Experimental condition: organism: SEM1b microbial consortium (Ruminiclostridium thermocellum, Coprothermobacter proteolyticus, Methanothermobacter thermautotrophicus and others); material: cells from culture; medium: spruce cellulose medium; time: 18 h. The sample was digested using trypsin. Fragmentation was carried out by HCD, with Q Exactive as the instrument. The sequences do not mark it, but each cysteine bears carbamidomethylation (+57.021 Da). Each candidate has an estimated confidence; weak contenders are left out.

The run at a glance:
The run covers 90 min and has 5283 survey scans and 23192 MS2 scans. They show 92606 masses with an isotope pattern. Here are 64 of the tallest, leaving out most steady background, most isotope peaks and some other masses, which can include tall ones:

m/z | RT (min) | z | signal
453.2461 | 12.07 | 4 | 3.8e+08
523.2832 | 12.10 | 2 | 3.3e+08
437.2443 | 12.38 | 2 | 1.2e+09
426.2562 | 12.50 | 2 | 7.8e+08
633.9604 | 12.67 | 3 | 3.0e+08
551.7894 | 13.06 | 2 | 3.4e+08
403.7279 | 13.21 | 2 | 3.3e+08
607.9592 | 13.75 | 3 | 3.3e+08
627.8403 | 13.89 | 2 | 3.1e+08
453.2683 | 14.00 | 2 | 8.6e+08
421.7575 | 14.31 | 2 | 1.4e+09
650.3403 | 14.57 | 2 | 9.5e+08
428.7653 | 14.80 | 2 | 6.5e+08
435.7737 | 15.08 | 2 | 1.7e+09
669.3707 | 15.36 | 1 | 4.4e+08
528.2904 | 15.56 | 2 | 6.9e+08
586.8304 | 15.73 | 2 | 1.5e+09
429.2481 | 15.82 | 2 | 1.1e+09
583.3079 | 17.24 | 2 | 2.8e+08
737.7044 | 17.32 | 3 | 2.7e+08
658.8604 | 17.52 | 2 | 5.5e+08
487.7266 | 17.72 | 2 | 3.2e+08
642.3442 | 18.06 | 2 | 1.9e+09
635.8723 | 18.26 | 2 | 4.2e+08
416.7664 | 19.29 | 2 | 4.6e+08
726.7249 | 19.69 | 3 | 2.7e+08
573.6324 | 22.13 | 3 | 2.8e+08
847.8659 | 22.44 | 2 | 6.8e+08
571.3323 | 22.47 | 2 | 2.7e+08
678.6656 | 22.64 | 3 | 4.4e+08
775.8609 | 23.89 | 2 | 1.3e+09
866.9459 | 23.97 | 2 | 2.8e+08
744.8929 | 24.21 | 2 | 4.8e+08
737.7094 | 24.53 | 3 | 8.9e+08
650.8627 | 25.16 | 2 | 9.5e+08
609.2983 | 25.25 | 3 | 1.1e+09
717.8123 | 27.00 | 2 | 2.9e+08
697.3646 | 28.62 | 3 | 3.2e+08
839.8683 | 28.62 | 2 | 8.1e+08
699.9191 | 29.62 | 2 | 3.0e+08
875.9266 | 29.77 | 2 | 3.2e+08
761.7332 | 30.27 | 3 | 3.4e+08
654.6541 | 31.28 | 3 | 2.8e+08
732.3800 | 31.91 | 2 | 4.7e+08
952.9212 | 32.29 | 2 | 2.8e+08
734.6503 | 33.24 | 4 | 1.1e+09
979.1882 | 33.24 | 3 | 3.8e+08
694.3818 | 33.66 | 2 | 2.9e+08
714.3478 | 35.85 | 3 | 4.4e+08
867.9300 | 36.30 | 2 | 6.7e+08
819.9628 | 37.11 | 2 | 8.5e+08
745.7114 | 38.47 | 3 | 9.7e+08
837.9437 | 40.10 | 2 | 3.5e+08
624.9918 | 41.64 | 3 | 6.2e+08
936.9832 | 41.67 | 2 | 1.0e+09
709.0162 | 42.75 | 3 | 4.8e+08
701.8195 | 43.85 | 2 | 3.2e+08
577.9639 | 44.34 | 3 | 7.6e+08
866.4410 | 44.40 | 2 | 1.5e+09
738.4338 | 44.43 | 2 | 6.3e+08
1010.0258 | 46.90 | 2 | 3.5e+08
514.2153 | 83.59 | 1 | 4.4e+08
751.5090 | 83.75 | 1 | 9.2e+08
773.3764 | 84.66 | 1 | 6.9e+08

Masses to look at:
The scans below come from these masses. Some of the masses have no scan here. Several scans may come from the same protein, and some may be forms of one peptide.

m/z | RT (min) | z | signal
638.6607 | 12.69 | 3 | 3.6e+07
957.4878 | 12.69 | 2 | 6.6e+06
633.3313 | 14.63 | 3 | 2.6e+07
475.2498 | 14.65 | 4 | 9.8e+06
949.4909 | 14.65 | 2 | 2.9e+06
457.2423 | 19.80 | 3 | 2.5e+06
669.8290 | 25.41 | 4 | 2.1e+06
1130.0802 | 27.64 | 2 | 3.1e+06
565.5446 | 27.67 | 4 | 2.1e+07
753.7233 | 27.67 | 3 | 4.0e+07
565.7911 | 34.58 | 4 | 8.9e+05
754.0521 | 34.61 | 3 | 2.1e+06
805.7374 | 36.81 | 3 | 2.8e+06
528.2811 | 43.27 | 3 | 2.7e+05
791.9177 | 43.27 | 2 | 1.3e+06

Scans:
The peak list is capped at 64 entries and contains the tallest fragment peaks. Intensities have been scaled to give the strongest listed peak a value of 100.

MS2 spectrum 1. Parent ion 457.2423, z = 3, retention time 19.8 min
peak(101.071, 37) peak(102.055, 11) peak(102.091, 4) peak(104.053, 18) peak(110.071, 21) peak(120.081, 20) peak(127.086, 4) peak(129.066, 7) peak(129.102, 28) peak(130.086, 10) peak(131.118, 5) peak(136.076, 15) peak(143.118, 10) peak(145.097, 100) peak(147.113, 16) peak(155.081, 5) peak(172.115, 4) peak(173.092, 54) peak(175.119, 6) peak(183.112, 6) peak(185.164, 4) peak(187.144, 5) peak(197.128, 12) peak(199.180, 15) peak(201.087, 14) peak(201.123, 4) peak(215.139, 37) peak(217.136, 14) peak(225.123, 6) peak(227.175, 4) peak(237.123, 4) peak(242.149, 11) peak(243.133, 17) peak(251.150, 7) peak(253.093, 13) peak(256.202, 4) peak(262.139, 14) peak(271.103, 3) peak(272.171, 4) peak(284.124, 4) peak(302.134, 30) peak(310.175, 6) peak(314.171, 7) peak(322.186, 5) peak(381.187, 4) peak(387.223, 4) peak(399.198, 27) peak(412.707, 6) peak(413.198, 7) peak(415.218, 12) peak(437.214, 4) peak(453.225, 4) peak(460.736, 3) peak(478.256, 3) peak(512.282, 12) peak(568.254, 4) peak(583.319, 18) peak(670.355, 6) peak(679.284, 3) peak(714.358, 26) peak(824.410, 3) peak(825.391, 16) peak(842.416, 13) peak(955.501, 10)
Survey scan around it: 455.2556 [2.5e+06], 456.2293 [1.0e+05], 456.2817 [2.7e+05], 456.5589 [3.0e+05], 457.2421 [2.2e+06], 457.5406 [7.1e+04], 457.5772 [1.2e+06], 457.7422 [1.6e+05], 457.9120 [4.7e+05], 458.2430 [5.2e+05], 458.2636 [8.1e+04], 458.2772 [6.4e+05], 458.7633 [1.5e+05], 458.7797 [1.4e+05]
Sequences that fit:
  TAEIIQMALHDK (prob. 99%)
Protein: DUF1911 domain-containing protein (Cthe_1196, A3DEP9, Acetivibrio thermocellus)
Peak labels: 147.11 [y1], 262.14 [y2], 399.20 [y3], 512.28 [y4], 583.32 [y5], 714.36 [y6], 842.42 [y7], 955.50 [y8], 478.26 [y8(2+)], 173.09 [b2], 302.13 [b3], 415.22 [b4], 129.10 [y1-H2O], 130.09 [y1-NH3], 381.19 [y3-H2O], 824.41 [y7-H2O], 825.39 [y7-NH3], 412.71 [y7-H2O(2+)], 413.20 [y7-NH3(2+)], 155.08 [b2-H2O], 284.12 [b3-H2O], 145.10 [a2], 387.22 [a4], 199.18 [int(II-CO)], 201.09 [int(AE)], 215.14 [int(EI-CO)], 225.12 [int(EI-H2O)], 227.18 [int(II)], 242.15 [int(IQ)], 243.13 [int(EI)], 251.15 [int(LH)], 253.09 [int(HD)], 314.17 [int(AEI)], 322.19 [int(ALH)], 437.21 [int(ALHD)], 453.23 [int(MALH)], 101.07 [Q immonium], 102.06 [E immonium], 104.05 [M immonium], 110.07 [H immonium]

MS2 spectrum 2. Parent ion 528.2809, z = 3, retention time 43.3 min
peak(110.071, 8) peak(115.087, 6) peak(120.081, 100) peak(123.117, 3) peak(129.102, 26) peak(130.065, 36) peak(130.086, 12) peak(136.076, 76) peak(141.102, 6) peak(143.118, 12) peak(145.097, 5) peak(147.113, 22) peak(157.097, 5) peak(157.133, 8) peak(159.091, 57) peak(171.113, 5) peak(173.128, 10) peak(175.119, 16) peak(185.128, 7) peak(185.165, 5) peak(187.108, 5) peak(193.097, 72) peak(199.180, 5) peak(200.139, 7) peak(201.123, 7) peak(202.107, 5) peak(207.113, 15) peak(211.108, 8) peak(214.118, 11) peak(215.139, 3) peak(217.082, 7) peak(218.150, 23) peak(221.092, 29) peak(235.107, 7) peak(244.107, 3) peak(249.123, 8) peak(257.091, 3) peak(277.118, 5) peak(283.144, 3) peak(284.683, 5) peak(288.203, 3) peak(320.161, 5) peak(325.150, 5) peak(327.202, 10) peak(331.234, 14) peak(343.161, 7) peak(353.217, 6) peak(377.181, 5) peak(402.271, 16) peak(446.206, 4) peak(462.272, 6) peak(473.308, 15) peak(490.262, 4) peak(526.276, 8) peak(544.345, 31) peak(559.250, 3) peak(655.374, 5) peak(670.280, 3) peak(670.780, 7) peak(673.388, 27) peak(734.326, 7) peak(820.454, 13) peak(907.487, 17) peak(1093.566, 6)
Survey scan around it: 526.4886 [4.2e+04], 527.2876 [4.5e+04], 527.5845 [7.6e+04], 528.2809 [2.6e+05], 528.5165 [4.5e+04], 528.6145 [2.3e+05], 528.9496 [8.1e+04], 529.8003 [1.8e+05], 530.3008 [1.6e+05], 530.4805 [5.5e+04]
Sequences that fit:
  GYVGLWSFEAAALAK (prob. 99%)
Protein: DUF1911 domain-containing protein (Cthe_1196, A3DEP9, Acetivibrio thermocellus)
Peak labels: 147.11 [y1], 218.15 [y2], 331.23 [y3], 402.27 [y4], 473.31 [y5], 544.35 [y6], 673.39 [y7], 820.45 [y8], 907.49 [y9], 1093.57 [y10], 221.09 [b2], 320.16 [b3], 377.18 [b4], 490.26 [b5], 129.10 [y1-H2O], 130.09 [y1-NH3], 200.14 [y2-H2O], 201.12 [y2-NH3], 655.37 [y7-H2O], 193.10 [a2], 462.27 [a5], 143.12 [int(GL-CO)], 157.10 [int(VG)], 157.13 [int(AL-CO)], 171.11 [int(GL)], 185.13 [int(AL)], 207.11 [int(SF-CO)], 214.12 [int(AAA)], 235.11 [int(SF)], 249.12 [int(FE-CO)], 277.12 [int(FE)], 327.20 [int(AAAL)], 343.16 [int(EAAA)], 120.08 [F immonium], 136.08 [Y immonium], 159.09 [W immonium]

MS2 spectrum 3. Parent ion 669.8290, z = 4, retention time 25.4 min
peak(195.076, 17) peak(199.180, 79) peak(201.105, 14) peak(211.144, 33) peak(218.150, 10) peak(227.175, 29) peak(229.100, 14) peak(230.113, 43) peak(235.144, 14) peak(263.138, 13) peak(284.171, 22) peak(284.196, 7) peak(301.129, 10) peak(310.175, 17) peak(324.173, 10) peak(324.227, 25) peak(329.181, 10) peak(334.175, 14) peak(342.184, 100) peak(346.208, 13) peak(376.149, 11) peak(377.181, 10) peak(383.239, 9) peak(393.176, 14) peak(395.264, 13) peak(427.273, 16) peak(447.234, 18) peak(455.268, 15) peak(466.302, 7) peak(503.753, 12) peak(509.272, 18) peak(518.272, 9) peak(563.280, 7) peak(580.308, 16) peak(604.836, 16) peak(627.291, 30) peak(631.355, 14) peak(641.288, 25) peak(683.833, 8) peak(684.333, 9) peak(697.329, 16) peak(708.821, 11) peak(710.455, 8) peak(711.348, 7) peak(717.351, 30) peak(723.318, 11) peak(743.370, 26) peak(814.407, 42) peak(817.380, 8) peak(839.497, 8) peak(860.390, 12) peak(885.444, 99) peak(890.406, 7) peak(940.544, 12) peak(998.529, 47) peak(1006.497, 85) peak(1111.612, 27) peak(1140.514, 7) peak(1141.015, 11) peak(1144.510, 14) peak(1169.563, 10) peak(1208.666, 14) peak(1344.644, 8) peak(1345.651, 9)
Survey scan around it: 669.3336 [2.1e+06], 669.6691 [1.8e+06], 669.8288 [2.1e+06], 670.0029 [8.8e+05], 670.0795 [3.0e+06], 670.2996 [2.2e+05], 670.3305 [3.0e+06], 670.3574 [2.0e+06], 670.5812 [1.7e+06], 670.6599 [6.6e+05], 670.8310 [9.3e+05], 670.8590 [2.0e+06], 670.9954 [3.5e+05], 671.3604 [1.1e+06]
Sequences that fit:
  ILGLDDSALKDN[+0.9840]NHYPYDLAHYK (prob. 40%)
  ILGLDDSALKDNN[+0.9840]HYPYDLAHYK (prob. 40%)
Protein: DUF1911 domain-containing protein (Cthe_1196, A3DEP9, Acetivibrio thermocellus), if the peptide is right
Peak labels for the leading candidate: 310.18 [y2], 447.23 [y3], 518.27 [y4], 631.36 [y5], 1006.50 [y8], 503.75 [y8(2+)], 1169.56 [y9], 1140.51 [y19(2+)], 817.38 [y21(3+)], 227.18 [b2], 284.20 [b3], 199.18 [a2], 376.15 [int(PYD)], 697.33 [int(PYDLAH)], 1141.02 [y19(2+) M+1]

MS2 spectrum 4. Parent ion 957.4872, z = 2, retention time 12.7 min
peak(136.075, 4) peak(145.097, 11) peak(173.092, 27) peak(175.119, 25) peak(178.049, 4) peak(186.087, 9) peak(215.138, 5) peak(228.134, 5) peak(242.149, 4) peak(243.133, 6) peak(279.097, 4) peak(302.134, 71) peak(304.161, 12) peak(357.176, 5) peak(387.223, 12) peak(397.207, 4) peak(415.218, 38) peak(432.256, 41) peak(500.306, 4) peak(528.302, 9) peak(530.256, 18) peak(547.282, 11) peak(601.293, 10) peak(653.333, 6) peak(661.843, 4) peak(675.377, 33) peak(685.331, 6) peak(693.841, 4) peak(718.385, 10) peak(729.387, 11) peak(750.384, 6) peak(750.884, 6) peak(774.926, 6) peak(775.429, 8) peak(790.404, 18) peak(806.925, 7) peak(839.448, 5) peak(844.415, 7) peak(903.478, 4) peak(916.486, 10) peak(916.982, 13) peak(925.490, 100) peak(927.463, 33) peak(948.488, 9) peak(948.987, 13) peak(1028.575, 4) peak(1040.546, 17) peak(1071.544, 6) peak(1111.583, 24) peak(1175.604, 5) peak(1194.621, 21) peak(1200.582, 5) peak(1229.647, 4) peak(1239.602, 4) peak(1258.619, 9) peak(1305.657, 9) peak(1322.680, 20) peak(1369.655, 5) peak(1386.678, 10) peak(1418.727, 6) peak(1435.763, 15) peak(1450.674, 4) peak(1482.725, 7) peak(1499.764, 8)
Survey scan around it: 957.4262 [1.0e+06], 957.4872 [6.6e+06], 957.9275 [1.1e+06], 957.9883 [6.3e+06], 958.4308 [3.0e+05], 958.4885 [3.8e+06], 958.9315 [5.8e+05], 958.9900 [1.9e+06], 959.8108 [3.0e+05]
Compared with scan 1, this peptide measures about 544.25 Da heavier. Shared peaks include that scan's b2, b3 and b4. Moved by the same mass, divided by the ion's charge: scan 1's y6 to 1258.62 (y10 here), y7 to 1386.68 (y11 here), y8 to 1499.76 (y12 here), y8(2+) to 750.38 (y12(2+) here).
Sequences that fit:
  TAEIIQM[+15.9949]ALHDKDREK (prob. 99%)
Protein: DUF1911 domain-containing protein (Cthe_1196, A3DEP9, Acetivibrio thermocellus)
Peak labels: 432.26 [y3], 547.28 [y4], 675.38 [y5], 790.40 [y6], 927.46 [y7], 1040.55 [y8], 1111.58 [y9], 1258.62 [y10], 1386.68 [y11], 693.84 [y11(2+)], 1499.76 [y12], 750.38 [y12(2+)], 806.93 [y13(2+)], 173.09 [b2], 302.13 [b3], 415.22 [b4], 528.30 [b5], 1239.60 [b11], 1482.73 [b13], 530.26 [y4-NH3], 1194.62 [y10-CH4SO], 1322.68 [y11-CH4SO], 1369.66 [y11-NH3], 661.84 [y11-CH4SO(2+)], 685.33 [y11-NH3(2+)], 1435.76 [y12-CH4SO], 718.39 [y12-CH4SO(2+)], 774.93 [y13-CH4SO(2+)], 397.21 [b4-H2O], 1175.60 [b11-CH4SO], 1418.73 [b13-CH4SO], 145.10 [a2], 387.22 [a4], 500.31 [a5], 925.49 [p-CH4SO(2+)], 948.49 [p-H2O(2+)], 215.14 [int(EI-CO)], 242.15 [int(IQ)], 243.13 [int(EI)], 750.88 [y12(2+) M+1], 775.43 [y13-CH4SO(2+) M+1], 948.99 [p-H2O(2+) M+1]

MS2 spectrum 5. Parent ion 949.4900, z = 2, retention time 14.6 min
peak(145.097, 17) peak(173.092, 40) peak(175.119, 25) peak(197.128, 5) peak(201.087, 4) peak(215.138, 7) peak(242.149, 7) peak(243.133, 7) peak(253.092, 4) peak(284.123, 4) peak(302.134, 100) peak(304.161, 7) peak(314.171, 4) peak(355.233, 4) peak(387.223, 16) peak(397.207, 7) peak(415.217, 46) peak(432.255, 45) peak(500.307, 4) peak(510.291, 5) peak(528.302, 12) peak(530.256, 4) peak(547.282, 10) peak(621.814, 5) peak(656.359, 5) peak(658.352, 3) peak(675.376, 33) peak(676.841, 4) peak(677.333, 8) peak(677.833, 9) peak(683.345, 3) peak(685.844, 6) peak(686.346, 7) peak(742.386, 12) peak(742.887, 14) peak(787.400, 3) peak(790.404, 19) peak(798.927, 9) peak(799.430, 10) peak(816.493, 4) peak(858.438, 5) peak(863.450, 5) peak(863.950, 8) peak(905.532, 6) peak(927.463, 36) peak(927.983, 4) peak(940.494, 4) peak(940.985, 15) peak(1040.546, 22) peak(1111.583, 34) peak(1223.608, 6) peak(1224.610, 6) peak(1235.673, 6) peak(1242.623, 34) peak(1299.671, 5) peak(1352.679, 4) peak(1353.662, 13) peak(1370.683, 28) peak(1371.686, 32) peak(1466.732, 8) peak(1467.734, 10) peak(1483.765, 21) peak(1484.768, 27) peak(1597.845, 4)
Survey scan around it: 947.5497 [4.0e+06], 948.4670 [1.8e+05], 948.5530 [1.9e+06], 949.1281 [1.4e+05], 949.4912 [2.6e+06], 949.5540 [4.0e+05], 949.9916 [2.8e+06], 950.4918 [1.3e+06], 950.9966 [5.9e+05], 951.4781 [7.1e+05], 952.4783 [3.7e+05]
Relative to scan 4, the neutral mass is about 15.99 Da lighter. Recurring here: that scan's b5, y3, y4, y5, y6, y7, y8 and y9. Shifted by that mass, divided by the ion's charge: that scan's b11 to 1223.61, b13 to 1466.73, y10 to 1242.62, y11 to 1370.68, y11(2+) to 685.84.
Sequences that fit:
  TAEIIQMALHDKDREK (prob. 99%)
Protein: DUF1911 domain-containing protein (Cthe_1196, A3DEP9, Acetivibrio thermocellus)
Peak labels: 432.26 [y3], 547.28 [y4], 675.38 [y5], 790.40 [y6], 927.46 [y7], 1040.55 [y8], 1111.58 [y9], 1242.62 [y10], 621.81 [y10(2+)], 1370.68 [y11], 685.84 [y11(2+)], 1483.77 [y12], 742.39 [y12(2+)], 798.93 [y13(2+)], 863.45 [y14(2+)], 173.09 [b2], 302.13 [b3], 415.22 [b4], 528.30 [b5], 656.36 [b6], 787.40 [b7], 858.44 [b8], 1223.61 [b11], 1466.73 [b13], 530.26 [y4-NH3], 658.35 [y5-NH3], 1224.61 [y10-H2O], 1352.68 [y11-H2O], 1353.66 [y11-NH3], 676.84 [y11-H2O(2+)], 677.33 [y11-NH3(2+)], 284.12 [b3-H2O], 397.21 [b4-H2O], 510.29 [b5-H2O], 145.10 [a2], 387.22 [a4], 500.31 [a5], 940.49 [p-H2O(2+)], 940.99 [p-NH3(2+)], 201.09 [int(AE)], 215.14 [int(EI-CO)], 242.15 [int(IQ)], 243.13 [int(EI)], 253.09 [int(HD)], 314.17 [int(AEI)], 355.23 [int(IIQ)], 677.83 [y11-NH3(2+) M+1], 686.35 [y11(2+) M+1], 742.89 [y12(2+) M+1], 799.43 [y13(2+) M+1], 863.95 [y14(2+) M+1], 1371.69 [y11 M+1], 1467.73 [b13 M+1], 1484.77 [y12 M+1]

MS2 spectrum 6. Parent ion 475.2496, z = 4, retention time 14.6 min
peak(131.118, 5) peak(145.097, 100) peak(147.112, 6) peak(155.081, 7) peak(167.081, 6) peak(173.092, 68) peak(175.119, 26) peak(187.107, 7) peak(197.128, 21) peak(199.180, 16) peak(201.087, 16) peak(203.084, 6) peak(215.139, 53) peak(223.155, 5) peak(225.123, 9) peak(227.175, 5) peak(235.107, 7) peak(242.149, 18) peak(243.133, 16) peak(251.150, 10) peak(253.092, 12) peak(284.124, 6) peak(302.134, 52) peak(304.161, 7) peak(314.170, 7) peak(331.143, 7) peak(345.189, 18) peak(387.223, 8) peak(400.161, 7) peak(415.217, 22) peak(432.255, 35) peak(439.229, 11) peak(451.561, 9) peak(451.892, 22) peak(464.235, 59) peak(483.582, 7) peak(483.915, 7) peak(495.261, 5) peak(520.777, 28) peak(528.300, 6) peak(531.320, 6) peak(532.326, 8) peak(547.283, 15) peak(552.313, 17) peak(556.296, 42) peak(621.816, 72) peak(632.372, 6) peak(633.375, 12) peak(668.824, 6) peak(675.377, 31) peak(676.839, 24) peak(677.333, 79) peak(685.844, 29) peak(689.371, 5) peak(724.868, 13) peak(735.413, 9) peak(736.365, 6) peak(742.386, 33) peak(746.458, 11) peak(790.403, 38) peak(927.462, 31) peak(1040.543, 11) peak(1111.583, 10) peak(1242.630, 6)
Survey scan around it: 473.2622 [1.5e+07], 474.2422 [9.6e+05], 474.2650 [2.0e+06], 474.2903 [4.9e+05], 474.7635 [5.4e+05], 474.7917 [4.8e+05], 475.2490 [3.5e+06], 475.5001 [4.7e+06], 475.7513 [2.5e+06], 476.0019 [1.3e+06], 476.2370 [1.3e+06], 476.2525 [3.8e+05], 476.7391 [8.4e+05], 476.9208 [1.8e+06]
The same neutral mass as scan 5, at another charge and at about the same time. Recurring here: that scan's y6, y7, y8, y9, y10, y10(2+), y11(2+) and y12(2+).
Sequences that fit:
  TAEIIQMALHDKDREK (prob. 99%)
Protein: DUF1911 domain-containing protein (Cthe_1196, A3DEP9, Acetivibrio thermocellus)
Peak labels: 147.11 [y1], 432.26 [y3], 547.28 [y4], 675.38 [y5], 790.40 [y6], 927.46 [y7], 464.24 [y7(2+)], 1040.54 [y8], 520.78 [y8(2+)], 1111.58 [y9], 556.30 [y9(2+)], 1242.63 [y10], 621.82 [y10(2+)], 685.84 [y11(2+)], 742.39 [y12(2+)], 495.26 [y12(3+)], 173.09 [b2], 302.13 [b3], 415.22 [b4], 528.30 [b5], 676.84 [y11-H2O(2+)], 677.33 [y11-NH3(2+)], 155.08 [b2-H2O], 284.12 [b3-H2O], 724.87 [b13-H2O(2+)], 145.10 [a2], 387.22 [a4], 199.18 [int(II-CO)], 201.09 [int(AE)], 203.08 [int(MA)], 215.14 [int(EI-CO)], 223.16 [int(LH-CO)], 225.12 [int(EI-H2O)], 227.18 [int(II)], 242.15 [int(IQ)], 243.13 [int(EI)], 251.15 [int(LH)], 253.09 [int(HD)], 314.17 [int(AEI)], 331.14 [int(QMA)]

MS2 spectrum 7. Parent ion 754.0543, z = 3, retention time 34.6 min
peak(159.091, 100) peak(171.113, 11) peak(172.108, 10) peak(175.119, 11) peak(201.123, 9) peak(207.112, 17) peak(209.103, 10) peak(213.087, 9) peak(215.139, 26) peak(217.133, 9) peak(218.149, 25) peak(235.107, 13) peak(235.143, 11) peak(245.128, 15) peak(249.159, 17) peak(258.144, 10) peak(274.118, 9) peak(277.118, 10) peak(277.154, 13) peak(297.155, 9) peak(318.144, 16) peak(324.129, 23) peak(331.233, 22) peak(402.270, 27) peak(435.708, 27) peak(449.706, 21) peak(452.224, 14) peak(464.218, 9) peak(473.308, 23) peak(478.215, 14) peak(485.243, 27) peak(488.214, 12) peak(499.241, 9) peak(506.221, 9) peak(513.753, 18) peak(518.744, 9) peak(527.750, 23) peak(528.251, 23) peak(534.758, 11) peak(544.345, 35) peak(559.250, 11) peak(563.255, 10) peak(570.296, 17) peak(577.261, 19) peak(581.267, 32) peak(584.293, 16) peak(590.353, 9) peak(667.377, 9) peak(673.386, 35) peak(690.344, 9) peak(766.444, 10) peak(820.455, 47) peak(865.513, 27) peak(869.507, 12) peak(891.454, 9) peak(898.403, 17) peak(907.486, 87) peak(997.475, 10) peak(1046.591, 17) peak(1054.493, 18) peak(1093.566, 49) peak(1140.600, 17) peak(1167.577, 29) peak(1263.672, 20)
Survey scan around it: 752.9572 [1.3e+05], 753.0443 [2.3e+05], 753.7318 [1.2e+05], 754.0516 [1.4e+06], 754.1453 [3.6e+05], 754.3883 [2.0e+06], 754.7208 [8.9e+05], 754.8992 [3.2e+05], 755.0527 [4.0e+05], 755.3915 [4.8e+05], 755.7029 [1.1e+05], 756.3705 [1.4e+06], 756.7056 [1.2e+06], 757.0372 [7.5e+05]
Relative to scan 2, the neutral mass is about 677.32 Da heavier. Shared peaks include scan 2's y3, y4, y5, y6, y7, y8, y9 and y10. Moved by the same mass: that scan's b2 to 898.40 (b8 here), b3 to 997.48 (b9 here), b4 to 1054.49 (b10 here), b5 to 1167.58 (b11 here).
Sequences that fit:
  N[+0.9840]AHKEPGYVGLWSFEAAALAK (prob. 95%)
Protein: DUF1911 domain-containing protein (Cthe_1196, A3DEP9, Acetivibrio thermocellus)
Peak labels: 218.15 [y2], 331.23 [y3], 402.27 [y4], 473.31 [y5], 544.35 [y6], 673.39 [y7], 820.46 [y8], 907.49 [y9], 1093.57 [y10], 1263.67 [y12], 324.13 [b3], 452.22 [b4], 581.27 [b5], 898.40 [b8], 449.71 [b8(2+)], 997.48 [b9], 499.24 [b9(2+)], 1054.49 [b10], 527.75 [b10(2+)], 1167.58 [b11], 584.29 [b11(2+)], 201.12 [y2-NH3], 563.26 [b5-H2O], 518.74 [b10-H2O(2+)], 171.11 [int(GL)], 207.11 [int(SF-CO)], 209.10 [int(AH)], 235.11 [int(SF)], 258.14 [int(KE)], 274.12 [int(WS)], 277.12 [int(FE)], 318.14 [int(PGY)], 159.09 [W immonium], 528.25 [b10(2+) M+1]

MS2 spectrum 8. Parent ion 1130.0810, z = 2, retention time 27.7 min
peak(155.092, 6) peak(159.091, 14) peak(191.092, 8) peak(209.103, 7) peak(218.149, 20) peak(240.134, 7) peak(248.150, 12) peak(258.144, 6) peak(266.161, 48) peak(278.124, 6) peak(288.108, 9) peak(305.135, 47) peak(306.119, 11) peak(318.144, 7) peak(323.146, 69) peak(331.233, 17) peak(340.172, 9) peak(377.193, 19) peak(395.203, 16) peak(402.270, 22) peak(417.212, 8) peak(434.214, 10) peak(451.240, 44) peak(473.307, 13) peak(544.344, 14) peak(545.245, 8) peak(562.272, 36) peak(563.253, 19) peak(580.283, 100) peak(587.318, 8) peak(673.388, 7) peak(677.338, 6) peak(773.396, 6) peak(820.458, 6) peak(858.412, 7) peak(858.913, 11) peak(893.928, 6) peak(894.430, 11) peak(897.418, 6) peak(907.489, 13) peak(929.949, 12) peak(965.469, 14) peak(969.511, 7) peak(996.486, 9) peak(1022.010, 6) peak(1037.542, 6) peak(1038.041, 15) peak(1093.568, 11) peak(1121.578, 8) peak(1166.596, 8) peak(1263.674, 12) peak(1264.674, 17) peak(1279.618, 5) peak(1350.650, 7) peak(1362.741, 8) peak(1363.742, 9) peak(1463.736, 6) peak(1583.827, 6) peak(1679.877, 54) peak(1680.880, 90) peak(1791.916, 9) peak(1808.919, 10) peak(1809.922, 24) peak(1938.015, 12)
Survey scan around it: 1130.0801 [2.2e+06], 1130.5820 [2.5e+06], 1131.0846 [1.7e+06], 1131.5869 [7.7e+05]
Against scan 7, this peptide measures about 0.99 Da lighter. The peaks in common include that scan's y4, y5, y6, y7, y8, y9, y10 and y12. Moved by the same mass: that scan's b4 to 451.24, b5 to 580.28, b8 to 897.42, b9 to 996.49, b11 to 1166.60.
Sequences that fit:
  NAHKEPGYVGLWSFEAAALAK (prob. 99%)
Protein: DUF1911 domain-containing protein (Cthe_1196, A3DEP9, Acetivibrio thermocellus)
Peak labels: 218.15 [y2], 331.23 [y3], 402.27 [y4], 473.31 [y5], 544.34 [y6], 673.39 [y7], 820.46 [y8], 907.49 [y9], 1093.57 [y10], 1263.67 [y12], 1362.74 [y13], 1679.88 [y16], 1808.92 [y17], 1037.54 [y19(2+)], 323.15 [b3], 451.24 [b4], 580.28 [b5], 677.34 [b6], 897.42 [b8], 996.49 [b9], 1166.60 [b11], 858.41 [b15(2+)], 893.93 [b16(2+)], 305.14 [b3-H2O], 306.12 [b3-NH3], 434.21 [b4-NH3], 562.27 [b5-H2O], 563.25 [b5-NH3], 1121.58 [p-NH3(2+)], 209.10 [int(AH)], 240.13 [int(KE-H2O)], 258.14 [int(KE)], 266.16 [int(HK)], 318.14 [int(PGY)], 377.19 [int(HKE-H2O)], 395.20 [int(HKE)], 417.21 [int(PGYV)], 587.32 [int(PGYVGL)], 159.09 [W immonium], 858.91 [b15(2+) M+1], 894.43 [b16(2+) M+1], 1264.67 [y12 M+1], 1363.74 [y13 M+1], 1680.88 [y16 M+1]

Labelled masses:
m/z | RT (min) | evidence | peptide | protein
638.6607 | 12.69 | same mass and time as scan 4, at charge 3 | TAEIIQM[+15.9949]ALHDKDREK | DUF1911 domain-containing protein (A3DEP9)
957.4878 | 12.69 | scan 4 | TAEIIQM[+15.9949]ALHDKDREK | DUF1911 domain-containing protein (A3DEP9)
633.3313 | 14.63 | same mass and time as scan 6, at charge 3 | TAEIIQMALHDKDREK | DUF1911 domain-containing protein (A3DEP9)
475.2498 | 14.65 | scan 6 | TAEIIQMALHDKDREK | DUF1911 domain-containing protein (A3DEP9)
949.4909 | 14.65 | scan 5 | TAEIIQMALHDKDREK | DUF1911 domain-containing protein (A3DEP9)
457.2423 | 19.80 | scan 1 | TAEIIQMALHDK | DUF1911 domain-containing protein (A3DEP9)
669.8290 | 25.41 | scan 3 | ILGLDDSALKDN[+0.9840]NHYPYDLAHYK (only a guess) | DUF1911 domain-containing protein (A3DEP9), if the peptide is right
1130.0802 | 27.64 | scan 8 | NAHKEPGYVGLWSFEAAALAK | DUF1911 domain-containing protein (A3DEP9)
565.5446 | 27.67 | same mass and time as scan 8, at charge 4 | NAHKEPGYVGLWSFEAAALAK | DUF1911 domain-containing protein (A3DEP9)
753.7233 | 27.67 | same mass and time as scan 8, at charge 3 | NAHKEPGYVGLWSFEAAALAK | DUF1911 domain-containing protein (A3DEP9)
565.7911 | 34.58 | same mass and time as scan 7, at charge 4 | N[+0.9840]AHKEPGYVGLWSFEAAALAK | DUF1911 domain-containing protein (A3DEP9)
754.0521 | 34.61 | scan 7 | N[+0.9840]AHKEPGYVGLWSFEAAALAK | DUF1911 domain-containing protein (A3DEP9)
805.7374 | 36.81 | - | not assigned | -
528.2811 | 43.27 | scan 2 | GYVGLWSFEAAALAK | DUF1911 domain-containing protein (A3DEP9)
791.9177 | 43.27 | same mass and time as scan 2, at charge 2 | GYVGLWSFEAAALAK | DUF1911 domain-containing protein (A3DEP9)

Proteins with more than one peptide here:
- Scans 1, 2, 4, 5, 6, 7 and 8: 4 peptides of DUF1911 domain-containing protein (Cthe_1196, A3DEP9, Acetivibrio thermocellus). These scans cover residues 164-179 and 203-223 of its 412 residues. Scan 3 may belong here too.